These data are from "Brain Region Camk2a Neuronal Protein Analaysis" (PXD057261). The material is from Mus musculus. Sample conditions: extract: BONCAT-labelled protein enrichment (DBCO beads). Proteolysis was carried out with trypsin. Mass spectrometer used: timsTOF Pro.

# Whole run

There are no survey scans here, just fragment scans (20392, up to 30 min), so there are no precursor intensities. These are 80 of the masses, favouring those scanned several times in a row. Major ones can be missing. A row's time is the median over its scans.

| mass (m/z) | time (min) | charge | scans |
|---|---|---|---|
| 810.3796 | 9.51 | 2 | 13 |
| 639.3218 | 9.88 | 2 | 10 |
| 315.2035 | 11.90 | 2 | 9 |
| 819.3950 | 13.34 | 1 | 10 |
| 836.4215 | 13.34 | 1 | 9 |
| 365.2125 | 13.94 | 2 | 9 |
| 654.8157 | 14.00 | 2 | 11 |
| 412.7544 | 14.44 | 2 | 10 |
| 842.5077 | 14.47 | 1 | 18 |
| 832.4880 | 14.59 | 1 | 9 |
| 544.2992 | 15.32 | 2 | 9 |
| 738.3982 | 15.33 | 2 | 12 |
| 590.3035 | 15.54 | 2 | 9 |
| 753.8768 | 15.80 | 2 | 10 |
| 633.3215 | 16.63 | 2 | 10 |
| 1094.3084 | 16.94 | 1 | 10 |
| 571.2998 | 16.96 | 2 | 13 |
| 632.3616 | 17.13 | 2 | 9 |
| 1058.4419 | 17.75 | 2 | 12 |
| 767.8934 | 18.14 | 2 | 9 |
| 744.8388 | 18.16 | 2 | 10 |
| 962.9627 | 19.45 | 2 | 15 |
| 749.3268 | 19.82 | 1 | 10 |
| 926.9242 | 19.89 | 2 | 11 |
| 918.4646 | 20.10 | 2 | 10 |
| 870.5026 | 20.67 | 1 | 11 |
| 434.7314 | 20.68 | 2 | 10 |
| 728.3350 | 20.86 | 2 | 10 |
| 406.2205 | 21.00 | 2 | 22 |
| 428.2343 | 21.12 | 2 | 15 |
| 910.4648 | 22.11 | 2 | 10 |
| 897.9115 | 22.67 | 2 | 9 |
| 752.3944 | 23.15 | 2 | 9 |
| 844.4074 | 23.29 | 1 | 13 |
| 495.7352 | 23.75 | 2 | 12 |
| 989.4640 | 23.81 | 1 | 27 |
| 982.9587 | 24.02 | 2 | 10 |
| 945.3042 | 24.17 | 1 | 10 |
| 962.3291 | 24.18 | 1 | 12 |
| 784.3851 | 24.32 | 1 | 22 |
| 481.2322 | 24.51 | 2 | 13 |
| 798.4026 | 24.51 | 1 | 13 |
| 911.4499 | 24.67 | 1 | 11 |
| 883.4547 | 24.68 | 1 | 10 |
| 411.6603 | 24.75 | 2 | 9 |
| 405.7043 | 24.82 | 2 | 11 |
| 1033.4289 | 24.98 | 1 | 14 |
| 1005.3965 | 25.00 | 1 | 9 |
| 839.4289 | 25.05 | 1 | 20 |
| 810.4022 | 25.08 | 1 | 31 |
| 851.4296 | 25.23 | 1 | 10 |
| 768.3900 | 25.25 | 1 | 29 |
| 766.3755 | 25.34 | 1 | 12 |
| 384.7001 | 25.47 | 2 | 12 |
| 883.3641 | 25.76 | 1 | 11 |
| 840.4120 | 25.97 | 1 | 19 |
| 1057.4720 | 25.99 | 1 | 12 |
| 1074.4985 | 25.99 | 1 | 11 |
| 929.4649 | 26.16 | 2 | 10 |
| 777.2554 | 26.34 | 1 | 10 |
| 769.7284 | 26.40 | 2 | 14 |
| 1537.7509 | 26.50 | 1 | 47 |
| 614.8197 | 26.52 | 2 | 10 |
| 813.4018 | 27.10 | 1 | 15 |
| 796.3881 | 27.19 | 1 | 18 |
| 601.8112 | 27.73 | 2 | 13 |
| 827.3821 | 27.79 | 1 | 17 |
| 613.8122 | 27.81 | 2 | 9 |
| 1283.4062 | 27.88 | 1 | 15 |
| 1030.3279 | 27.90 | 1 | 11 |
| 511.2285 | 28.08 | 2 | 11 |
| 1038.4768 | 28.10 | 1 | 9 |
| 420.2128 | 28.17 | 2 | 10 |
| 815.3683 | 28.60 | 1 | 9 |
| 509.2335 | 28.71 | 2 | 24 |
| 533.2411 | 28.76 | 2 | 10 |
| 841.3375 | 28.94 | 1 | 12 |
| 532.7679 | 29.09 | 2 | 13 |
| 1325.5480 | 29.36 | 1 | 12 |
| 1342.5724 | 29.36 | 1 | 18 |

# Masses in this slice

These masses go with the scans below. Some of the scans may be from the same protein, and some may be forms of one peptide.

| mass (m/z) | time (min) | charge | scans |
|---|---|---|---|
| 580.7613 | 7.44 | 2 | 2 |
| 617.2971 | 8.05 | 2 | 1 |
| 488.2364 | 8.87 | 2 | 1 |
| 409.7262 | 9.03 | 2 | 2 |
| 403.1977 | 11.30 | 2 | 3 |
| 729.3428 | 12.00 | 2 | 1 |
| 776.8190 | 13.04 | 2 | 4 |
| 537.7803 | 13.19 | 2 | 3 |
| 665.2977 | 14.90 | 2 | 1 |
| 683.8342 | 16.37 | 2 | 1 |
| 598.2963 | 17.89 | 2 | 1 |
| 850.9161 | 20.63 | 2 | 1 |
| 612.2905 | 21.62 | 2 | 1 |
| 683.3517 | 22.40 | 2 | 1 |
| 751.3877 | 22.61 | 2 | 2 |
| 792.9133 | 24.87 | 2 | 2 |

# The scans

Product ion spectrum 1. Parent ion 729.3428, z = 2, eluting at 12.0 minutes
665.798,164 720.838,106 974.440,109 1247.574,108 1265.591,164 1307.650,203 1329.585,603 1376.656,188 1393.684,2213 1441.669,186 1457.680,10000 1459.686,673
Putative peptide: (ac)-M(ox)EFRQEEFRK
Match confidence: 60%
Could also be: -
From: Vesicular glutamate transporter 1 (Slc17a7, Q3TXX4), if the peptide is right
Assignments: 720.838: p-NH3++; 1247.574: b9-CH4SO; 1457.680: p

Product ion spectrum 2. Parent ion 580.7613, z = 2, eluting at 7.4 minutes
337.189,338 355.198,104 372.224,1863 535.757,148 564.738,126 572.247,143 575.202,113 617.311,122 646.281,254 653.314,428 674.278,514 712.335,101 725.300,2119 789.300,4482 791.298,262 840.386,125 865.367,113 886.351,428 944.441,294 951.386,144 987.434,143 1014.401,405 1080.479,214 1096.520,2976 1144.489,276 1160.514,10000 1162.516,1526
Putative peptide: C(pyrocam)RM(ox)QVDPQK
Match confidence: 70%
Could also be: -
From: Solute carrier family 25 member 3 (Slc25a3, Q8VEM8), if the peptide is right
Assignments: 355.198: y3-NH3; 372.224: y3; 572.247: p-NH3++; 575.202: b4; 646.281: a5; 674.278: b5; 725.300: b6-CH4SO; 789.300: b6; 886.351: b7; 1014.401: b8; 1160.514: p

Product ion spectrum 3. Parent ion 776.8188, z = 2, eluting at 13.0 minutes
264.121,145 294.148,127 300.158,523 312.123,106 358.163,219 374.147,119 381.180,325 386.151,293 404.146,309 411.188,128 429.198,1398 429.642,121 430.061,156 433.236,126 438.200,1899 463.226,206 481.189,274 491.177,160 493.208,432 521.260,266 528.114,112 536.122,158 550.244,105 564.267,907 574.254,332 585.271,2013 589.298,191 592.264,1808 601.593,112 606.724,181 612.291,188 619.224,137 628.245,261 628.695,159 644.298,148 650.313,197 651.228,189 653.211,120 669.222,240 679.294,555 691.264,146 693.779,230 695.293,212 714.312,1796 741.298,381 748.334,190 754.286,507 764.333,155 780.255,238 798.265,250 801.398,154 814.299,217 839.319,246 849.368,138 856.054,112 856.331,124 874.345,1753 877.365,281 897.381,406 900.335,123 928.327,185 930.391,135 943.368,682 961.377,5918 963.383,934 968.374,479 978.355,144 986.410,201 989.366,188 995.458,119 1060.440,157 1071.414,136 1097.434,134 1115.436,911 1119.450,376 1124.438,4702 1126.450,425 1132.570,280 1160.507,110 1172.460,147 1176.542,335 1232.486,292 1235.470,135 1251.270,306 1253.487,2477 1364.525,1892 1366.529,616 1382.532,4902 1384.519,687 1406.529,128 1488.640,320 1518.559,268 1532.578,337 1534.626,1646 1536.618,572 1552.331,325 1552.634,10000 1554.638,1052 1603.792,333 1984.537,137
Putative peptide: AVEEYSC(cam)EFGSM(ox)K
Match confidence: 99%
Could also be: -
From: Solute carrier family 25 member 3 (Slc25a3, Q8VEM8)
Assignments: 294.148: y2; 300.158: b3; 358.163: internal VEE; 381.180: y3; 411.188: b4-H2O; 429.198: b4; 438.200: y4; 481.189: y8++; 564.267: a5; 574.254: b5-H2O; 585.271: y5; 592.264: b5; 650.313: y6-CH4SO; 679.294: b6; 714.312: y6; 741.298: y12++; 839.319: b7; 856.331: y7-H2O; 874.345: y7; 897.381: y8-CH4SO; 943.368: y8-H2O; 961.377: y8; 968.374: b8; 1060.440: y9-CH4SO; 1097.434: b9-H2O; 1115.436: b9; 1124.438: y9; 1172.460: b10; 1235.470: y10-H2O; 1253.487: y10; 1364.525: y11-H2O; 1382.532: y11; 1406.529: b12; 1552.634: p

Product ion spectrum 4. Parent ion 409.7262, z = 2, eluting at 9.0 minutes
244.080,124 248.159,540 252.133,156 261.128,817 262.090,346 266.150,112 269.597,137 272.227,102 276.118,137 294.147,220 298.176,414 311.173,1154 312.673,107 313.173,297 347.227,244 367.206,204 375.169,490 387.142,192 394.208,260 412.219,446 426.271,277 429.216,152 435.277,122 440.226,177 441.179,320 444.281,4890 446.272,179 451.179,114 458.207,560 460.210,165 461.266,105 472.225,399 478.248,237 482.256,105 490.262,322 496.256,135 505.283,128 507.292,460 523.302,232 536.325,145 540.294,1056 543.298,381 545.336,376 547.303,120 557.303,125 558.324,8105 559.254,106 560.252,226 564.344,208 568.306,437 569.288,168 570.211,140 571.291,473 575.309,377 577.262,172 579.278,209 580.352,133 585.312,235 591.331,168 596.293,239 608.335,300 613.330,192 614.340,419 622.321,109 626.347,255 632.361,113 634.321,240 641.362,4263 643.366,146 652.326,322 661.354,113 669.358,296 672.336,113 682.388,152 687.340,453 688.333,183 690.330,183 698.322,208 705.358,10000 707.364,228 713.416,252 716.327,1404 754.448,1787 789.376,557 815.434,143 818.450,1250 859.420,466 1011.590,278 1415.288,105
Putative peptide: LM(ox)NPVTK
Match confidence: 99%
Could also be: -
From: Vesicular glutamate transporter 1 (Slc17a7, Q3TXX4)
Assignments: 248.159: y2; 261.128: b2; 298.176: internal PVT; 311.173: b3-CH4SO; 347.227: y3; 375.169: b3; 412.219: internal NPVT; 426.271: y4-H2O; 444.281: y4; 458.207: internal M(ox)NPV; 472.225: b4; 507.292: b5-CH4SO; 543.298: a5; 558.324: y5; 571.291: b5; 608.335: b6-CH4SO; 641.362: y6-CH4SO; 672.336: b6; 687.340: y6-H2O; 688.333: y6-NH3; 705.358: y6

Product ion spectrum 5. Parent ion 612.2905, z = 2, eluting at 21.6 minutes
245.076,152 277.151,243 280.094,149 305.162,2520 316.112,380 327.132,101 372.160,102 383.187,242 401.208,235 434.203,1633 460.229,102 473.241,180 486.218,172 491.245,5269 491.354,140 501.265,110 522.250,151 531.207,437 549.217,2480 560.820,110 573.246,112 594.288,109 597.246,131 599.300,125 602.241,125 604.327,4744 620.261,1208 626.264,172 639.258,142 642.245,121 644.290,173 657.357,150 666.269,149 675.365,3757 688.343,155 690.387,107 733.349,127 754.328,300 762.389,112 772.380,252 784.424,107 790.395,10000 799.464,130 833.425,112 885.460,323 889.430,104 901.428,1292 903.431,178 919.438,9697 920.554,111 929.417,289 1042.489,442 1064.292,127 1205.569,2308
Putative peptide: (fo)-YIEDAIGESAK
Match confidence: 85%
Could also be: -
From: Vesicular glutamate transporter 1 (Slc17a7, Q3TXX4)
Assignments: 245.076: internal ED; 277.151: a2; 316.112: internal EDA; 460.229: y9++; 473.241: y5-H2O; 491.245: y5; 531.207: b4-H2O; 549.217: b4; 602.241: b5-H2O; 604.327: y6; 620.261: b5; 657.357: y7-H2O; 675.365: y7; 733.349: b6; 772.380: y8-H2O; 790.395: y8; 901.428: y9-H2O; 919.438: y9

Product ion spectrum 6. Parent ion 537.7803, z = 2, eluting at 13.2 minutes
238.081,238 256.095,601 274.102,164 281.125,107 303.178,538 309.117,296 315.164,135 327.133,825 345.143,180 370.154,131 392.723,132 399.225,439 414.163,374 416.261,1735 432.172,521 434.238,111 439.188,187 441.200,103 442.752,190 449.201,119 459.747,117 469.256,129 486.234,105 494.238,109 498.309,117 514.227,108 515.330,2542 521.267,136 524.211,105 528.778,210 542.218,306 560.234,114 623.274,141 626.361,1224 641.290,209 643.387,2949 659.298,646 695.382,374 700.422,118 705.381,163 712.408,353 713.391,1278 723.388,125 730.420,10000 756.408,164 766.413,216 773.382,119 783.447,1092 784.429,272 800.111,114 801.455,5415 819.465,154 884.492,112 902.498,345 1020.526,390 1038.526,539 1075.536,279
Putative peptide: (fo)-GSTASQVLQR
Match confidence: 85%
Could also be: -
From: Solute carrier family 25 member 3 (Slc25a3, Q8VEM8)
Assignments: 256.095: b3-H2O; 274.102: b3; 303.178: y2; 315.164: internal SQV; 327.133: b4-H2O; 345.143: b4; 392.723: y7-NH3++; 414.163: b5-H2O; 416.261: y3; 432.172: b5; 442.752: y8-H2O++; 498.309: y4-NH3; 515.330: y4; 528.778: p-H2O++; 542.218: b6-H2O; 560.234: b6; 626.361: y5-NH3; 641.290: b7-H2O; 643.387: y5; 659.298: b7; 712.408: y6-H2O; 713.391: y6-NH3; 730.420: y6; 783.447: y7-H2O; 784.429: y7-NH3; 801.455: y7; 884.492: y8-H2O; 902.498: y8

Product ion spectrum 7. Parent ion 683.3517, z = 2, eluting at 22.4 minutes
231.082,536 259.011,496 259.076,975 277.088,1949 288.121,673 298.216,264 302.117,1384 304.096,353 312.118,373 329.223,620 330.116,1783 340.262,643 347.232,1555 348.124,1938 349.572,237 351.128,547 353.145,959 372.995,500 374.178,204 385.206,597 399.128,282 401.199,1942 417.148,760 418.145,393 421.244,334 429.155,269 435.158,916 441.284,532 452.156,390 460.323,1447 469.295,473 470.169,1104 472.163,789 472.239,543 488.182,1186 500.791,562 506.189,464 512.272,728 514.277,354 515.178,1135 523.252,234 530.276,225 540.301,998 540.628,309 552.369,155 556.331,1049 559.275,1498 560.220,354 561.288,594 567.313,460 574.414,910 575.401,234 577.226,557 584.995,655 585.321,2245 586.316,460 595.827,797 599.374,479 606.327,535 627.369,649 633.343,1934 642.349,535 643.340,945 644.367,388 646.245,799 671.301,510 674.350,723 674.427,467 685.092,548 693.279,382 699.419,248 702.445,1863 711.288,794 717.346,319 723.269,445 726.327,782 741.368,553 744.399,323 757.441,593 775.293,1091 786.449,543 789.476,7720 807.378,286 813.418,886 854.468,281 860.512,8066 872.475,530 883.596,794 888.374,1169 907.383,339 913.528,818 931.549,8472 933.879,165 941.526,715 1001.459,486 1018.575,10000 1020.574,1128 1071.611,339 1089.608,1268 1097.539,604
Putative peptide: (fo)-M(ox)TASAASELILSK
Match confidence: 60%
Could also be: M(ox)T(fo)ASAASELILSK (30%)
The peaks do not settle the modification site.
From: Calcium-dependent secretion activator 1 (Cadps, Q80TJ1)
Assignments, assuming the first: 259.076: b2-H2O; 277.088: b2; 288.121: internal ASE; 329.223: y3-H2O; 330.116: b3-H2O; 340.262: internal LIL; 347.232: y3; 348.124: b3; 417.148: b4-H2O; 435.158: b4; 488.182: b5-H2O; 500.791: y10-H2O++; 506.189: b5; 577.226: b6; 595.827: y12++; 646.245: b7-H2O; 674.350: p-H2O++; 702.445: y6; 775.293: b8-H2O; 789.476: y7; 860.512: y8; 888.374: b9-H2O; 913.528: y9-H2O; 931.549: y9; 1001.459: b10-H2O; 1018.575: y10; 1071.611: y11-H2O; 1089.608: y11

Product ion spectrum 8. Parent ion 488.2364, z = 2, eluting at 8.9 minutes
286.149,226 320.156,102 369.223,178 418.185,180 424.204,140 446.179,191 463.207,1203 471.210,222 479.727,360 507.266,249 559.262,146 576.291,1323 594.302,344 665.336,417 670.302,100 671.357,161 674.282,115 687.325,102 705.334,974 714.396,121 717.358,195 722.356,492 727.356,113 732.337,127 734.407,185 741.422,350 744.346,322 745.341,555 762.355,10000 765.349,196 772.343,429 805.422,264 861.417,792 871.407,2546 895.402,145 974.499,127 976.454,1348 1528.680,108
Putative peptide: NVGELC(cam)QR
Match confidence: 99%
Could also be: -
From: Prenylated Rab acceptor protein 1 (Rabac1, Q9Z0S9)
Assignments: 286.149: y2-NH3; 446.179: y3-NH3; 463.207: y3; 479.727: p-NH3++; 559.262: y4-NH3; 576.291: y4; 687.325: y5-H2O; 705.334: y5; 744.346: y6-H2O; 762.355: y6; 861.417: y7

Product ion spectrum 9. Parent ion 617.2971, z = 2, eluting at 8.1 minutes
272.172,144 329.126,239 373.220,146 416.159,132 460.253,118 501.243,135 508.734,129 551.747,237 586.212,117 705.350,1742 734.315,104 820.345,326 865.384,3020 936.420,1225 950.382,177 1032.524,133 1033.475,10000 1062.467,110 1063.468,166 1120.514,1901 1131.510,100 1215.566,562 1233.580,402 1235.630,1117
Putative peptide: LSPAC(cam)SGTSTPR
Match confidence: 99%
Could also be: -
From: Dedicator of cytokinesis protein 3 (Dock3, Q8CIQ7)
Assignments: 272.172: y2; 329.126: internal PAC(cam); 373.220: y3; 416.159: internal SPAC(cam); 460.253: y4; 551.747: y11-H2O++; 705.350: y7; 865.384: y8; 936.420: y9; 1033.475: y10; 1120.514: y11

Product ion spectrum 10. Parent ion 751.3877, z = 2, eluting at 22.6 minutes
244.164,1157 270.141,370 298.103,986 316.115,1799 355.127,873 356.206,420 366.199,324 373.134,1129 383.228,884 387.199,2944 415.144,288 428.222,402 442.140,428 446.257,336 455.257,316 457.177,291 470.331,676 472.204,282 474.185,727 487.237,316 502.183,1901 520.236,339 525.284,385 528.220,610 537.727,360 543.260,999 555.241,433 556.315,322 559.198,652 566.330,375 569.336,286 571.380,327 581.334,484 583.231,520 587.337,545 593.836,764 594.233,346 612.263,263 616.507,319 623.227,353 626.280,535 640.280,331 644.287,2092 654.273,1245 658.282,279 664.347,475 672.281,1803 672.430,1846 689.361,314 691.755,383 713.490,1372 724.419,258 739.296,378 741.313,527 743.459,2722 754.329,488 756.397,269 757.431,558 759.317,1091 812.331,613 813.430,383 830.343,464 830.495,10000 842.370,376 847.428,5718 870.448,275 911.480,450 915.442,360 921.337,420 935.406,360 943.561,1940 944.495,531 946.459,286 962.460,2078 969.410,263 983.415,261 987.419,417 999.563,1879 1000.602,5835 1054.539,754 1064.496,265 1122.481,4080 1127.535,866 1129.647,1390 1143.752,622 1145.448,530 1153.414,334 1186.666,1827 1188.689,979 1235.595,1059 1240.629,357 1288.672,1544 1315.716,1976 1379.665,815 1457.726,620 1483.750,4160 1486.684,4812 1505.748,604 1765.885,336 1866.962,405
Putative peptide: DAEGEGLSATTLLPK
Match confidence: 99%
Could also be: -
From: Prenylated Rab acceptor protein 1 (Rabac1, Q9Z0S9)
Assignments: 244.164: y2; 298.103: b3-H2O; 316.115: b3; 355.127: b4-H2O; 373.134: b4; 470.331: y4; 474.185: a5; 502.183: b5; 556.315: y11-H2O++; 559.198: b6; 571.380: y5; 593.836: y12++; 644.287: a7; 654.273: b7-H2O; 672.281: b7; 672.430: y6; 741.313: b8-H2O; 743.459: y7; 759.317: b8; 812.331: b9-H2O; 830.343: b9; 830.495: y8; 1000.602: y10; 1127.535: b12-H2O; 1129.647: y11; 1186.666: y12; 1315.716: y13

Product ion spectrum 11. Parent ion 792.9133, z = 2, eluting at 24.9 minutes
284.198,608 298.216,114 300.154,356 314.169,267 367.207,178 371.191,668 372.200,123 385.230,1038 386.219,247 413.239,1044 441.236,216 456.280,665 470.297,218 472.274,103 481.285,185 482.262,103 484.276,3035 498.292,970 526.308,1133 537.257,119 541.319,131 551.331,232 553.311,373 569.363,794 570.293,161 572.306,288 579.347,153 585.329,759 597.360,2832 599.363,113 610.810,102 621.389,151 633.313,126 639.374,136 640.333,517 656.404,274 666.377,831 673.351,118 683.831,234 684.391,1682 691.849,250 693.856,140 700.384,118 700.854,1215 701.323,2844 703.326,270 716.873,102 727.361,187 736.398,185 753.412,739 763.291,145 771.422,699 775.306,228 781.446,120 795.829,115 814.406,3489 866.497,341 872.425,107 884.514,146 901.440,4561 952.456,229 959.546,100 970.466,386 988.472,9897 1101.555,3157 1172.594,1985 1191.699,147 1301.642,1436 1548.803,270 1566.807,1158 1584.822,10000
Putative peptide: LAVEALSSLDGD(-h2o)LSGR
Match confidence: 30%
Could also be: LAVEALSSLD(-h2o)GDLSGR (30%); LAVEALSSLDGDLS(-h2o)GR (25%)
The peaks do not settle the modification site.
From: Creatine kinase B-type (Ckb, Q04447)
Assignments, assuming the first: 284.198: b3; 300.154: internal AVE; 314.169: internal EAL; 371.191: internal AVEA; 413.239: b4; 456.280: a5; 484.276: b5; 569.363: a6; 579.347: b6-H2O; 597.360: b6; 666.377: b7-H2O; 684.391: b7; 691.849: y14-H2O++; 700.854: y14++; 701.323: y7; 727.361: y15-H2O++; 753.412: b8-H2O; 771.422: b8; 814.406: y8; 866.497: b9-H2O; 884.514: b9; 901.440: y9; 970.466: y10-H2O; 988.472: y10; 1101.555: y11; 1172.594: y12; 1301.642: y13; 1584.822: p

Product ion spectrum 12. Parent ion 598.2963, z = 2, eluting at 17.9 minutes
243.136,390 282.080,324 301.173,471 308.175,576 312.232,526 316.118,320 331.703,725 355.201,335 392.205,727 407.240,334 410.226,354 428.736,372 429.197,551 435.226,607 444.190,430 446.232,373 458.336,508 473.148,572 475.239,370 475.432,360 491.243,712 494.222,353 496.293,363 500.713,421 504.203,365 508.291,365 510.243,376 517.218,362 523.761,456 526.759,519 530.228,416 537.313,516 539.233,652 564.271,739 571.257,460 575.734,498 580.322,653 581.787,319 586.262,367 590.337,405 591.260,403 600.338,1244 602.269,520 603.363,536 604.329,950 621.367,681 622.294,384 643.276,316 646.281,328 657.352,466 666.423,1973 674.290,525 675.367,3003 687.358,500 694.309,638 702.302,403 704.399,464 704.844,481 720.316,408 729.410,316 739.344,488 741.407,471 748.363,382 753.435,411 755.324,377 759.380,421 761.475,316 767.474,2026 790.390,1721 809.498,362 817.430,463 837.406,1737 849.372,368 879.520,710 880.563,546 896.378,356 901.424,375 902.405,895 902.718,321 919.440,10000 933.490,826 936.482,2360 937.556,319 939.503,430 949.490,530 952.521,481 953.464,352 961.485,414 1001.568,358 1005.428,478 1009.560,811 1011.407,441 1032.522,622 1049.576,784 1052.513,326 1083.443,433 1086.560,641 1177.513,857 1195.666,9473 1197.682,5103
Against scan 5, this peptide measures about 27.99 Da lighter. The peaks in common include that scan's y5, y6, y7, y8 and y9.
Putative peptide: YIEDAIGESAK
Match confidence: 99%
Could also be: -
From: Vesicular glutamate transporter 1 (Slc17a7, Q3TXX4)
Assignments: 429.197: internal IEDA; 491.243: y5; 604.329: y6; 657.352: y7-H2O; 675.367: y7; 790.390: y8; 901.424: y9-H2O; 902.405: y9-NH3; 919.440: y9; 1032.522: y10

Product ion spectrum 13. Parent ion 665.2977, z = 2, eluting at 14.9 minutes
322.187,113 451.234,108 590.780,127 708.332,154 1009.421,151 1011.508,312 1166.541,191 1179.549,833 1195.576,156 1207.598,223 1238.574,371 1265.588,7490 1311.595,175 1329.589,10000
Putative peptide: (ac)-M(ox)EFRQEEFR
Match confidence: 90%
Could also be: -
From: Vesicular glutamate transporter 1 (Slc17a7, Q3TXX4)
Assignments: 322.187: y2; 451.234: y3; 708.332: y5; 1011.508: y7; 1329.589: p

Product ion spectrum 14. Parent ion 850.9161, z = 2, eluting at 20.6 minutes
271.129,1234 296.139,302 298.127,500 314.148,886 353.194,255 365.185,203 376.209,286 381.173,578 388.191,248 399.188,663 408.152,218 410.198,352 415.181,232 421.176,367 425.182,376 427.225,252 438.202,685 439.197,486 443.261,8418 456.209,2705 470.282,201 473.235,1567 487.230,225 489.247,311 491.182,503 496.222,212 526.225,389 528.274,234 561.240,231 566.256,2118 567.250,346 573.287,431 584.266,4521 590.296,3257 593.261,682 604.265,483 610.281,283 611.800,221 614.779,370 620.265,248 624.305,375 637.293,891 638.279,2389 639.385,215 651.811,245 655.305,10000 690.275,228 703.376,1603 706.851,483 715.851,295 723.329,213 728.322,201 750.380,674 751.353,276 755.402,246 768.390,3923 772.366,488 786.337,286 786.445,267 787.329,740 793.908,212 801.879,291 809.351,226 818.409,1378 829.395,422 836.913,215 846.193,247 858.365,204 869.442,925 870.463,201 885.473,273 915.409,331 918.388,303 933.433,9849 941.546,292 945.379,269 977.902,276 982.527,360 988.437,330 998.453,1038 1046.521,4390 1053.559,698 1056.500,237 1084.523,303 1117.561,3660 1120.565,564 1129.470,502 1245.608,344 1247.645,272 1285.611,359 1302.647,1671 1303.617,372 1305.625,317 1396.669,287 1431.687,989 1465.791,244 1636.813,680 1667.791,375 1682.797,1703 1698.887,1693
Putative peptide: (fo)-LEQGQAIDDLM(ox)PAQK
Match confidence: 75%
Could also be: -
From: Creatine kinase B-type (Ckb, Q04447), if the peptide is right
Assignments: 271.129: b2; 314.148: internal QGQ; 381.173: b3-H2O; 399.188: b3; 415.181: internal AIDD; 438.202: b4-H2O; 443.261: y4; 456.209: b4; 491.182: internal DDLM(ox); 566.256: b5-H2O; 584.266: b5; 590.296: y5; 637.293: b6-H2O; 638.279: b6-NH3; 639.385: y6-CH4SO; 655.305: b6; 703.376: y6; 706.851: y13-H2O++; 715.851: y13++; 750.380: b7-H2O; 768.390: b7; 818.409: y7; 869.442: y8-CH4SO; 933.433: y8; 982.527: y9-CH4SO; 998.453: b9; 1046.521: y9; 1053.559: y10-CH4SO; 1117.561: y10; 1245.608: y11; 1285.611: y12-NH3; 1302.647: y12

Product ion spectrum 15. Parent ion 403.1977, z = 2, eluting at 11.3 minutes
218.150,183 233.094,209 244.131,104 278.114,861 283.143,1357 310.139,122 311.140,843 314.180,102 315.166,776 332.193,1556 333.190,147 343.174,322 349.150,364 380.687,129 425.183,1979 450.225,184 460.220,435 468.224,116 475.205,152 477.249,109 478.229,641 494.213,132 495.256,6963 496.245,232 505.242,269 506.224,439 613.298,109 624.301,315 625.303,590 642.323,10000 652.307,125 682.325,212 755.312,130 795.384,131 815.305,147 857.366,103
Putative peptide: unknown

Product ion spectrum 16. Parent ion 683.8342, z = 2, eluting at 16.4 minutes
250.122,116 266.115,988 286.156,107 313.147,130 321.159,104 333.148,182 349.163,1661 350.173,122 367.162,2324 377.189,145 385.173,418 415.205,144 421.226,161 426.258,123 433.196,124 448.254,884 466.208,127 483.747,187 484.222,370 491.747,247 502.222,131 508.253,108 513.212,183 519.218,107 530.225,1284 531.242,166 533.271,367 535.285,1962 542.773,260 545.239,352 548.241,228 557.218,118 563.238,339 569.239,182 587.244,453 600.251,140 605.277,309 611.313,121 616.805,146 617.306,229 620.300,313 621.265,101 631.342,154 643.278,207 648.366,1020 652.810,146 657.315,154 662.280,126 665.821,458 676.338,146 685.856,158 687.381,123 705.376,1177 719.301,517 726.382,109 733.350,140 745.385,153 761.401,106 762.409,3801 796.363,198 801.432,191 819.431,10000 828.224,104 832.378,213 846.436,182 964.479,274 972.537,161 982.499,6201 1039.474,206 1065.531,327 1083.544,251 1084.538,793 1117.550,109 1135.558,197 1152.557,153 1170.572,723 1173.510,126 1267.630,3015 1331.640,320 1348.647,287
Putative peptide: (fo)-APSTYGGGLSVSSR
Match confidence: 90%
Could also be: -
From: Keratin, type I cytoskeletal 16 (KRT16, P08779, Homo sapiens) (or a close relative), a common contaminant
Assignments: 266.115: b3-H2O; 367.162: b4-H2O; 385.173: b4; 448.254: y4; 491.747: y10++; 530.225: b5-H2O; 533.271: y11-H2O++; 535.285: y5; 548.241: b5; 587.244: b6-H2O; 631.342: y6-NH3; 648.366: y6; 662.280: b7; 687.381: y7-H2O; 719.301: b8; 745.385: y8-NH3; 762.409: y8; 801.432: y9-H2O; 819.431: y9; 832.378: b9; 964.479: y10-H2O; 982.499: y10; 1065.531: y11-H2O; 1083.544: y11; 1152.557: y12-H2O; 1170.572: y12; 1267.630: y13

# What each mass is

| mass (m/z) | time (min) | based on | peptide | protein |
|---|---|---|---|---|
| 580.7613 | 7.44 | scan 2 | C(pyrocam)RM(ox)QVDPQK (uncertain) | Slc25a3, if the peptide is right |
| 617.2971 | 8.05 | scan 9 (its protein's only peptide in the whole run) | LSPAC(cam)SGTSTPR | Dock3 (rests on one peptide) |
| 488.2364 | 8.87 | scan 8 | NVGELC(cam)QR | Rabac1 |
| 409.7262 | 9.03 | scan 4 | LM(ox)NPVTK | Slc17a7 |
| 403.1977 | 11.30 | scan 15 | unlabelled | - |
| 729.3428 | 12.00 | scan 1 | (ac)-M(ox)EFRQEEFRK (uncertain) | Slc17a7, if the peptide is right |
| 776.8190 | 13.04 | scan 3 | AVEEYSC(cam)EFGSM(ox)K | Slc25a3 |
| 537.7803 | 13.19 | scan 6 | (fo)-GSTASQVLQR | Slc25a3 |
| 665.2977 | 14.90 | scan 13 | (ac)-M(ox)EFRQEEFR | Slc17a7 |
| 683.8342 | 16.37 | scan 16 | (fo)-APSTYGGGLSVSSR | KRT16 of Homo sapiens (or a close relative), a contaminant |
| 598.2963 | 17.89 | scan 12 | YIEDAIGESAK | Slc17a7 |
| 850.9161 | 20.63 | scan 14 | (fo)-LEQGQAIDDLM(ox)PAQK (uncertain) | Ckb, if the peptide is right |
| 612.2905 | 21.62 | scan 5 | (fo)-YIEDAIGESAK | Slc17a7 |
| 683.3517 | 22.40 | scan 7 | (fo)-M(ox)TASAASELILSK (site uncertain) | Cadps |
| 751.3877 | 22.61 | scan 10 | DAEGEGLSATTLLPK | Rabac1 |
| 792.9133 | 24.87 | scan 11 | LAVEALSSLDGD(-h2o)LSGR (site uncertain) | Ckb |

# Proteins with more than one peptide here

- Scans 3 and 6: 2 peptides of Solute carrier family 25 member 3 (Slc25a3, Q8VEM8). These scans cover residues 46-58 and 291-300 of its 357 residues. Scan 2 may belong here too.
- Scans 4, 5, 12 and 13: 3 peptides of Vesicular glutamate transporter 1 (Slc17a7, Q3TXX4). These scans cover residues 1-9 and 273-290 of its 560 residues. Scan 1 may belong here too.
- Scans 8 and 10: 2 peptides of Prenylated Rab acceptor protein 1 (Rabac1, Q9Z0S9). These scans cover residues 10-24 and 59-66 of its 185 residues.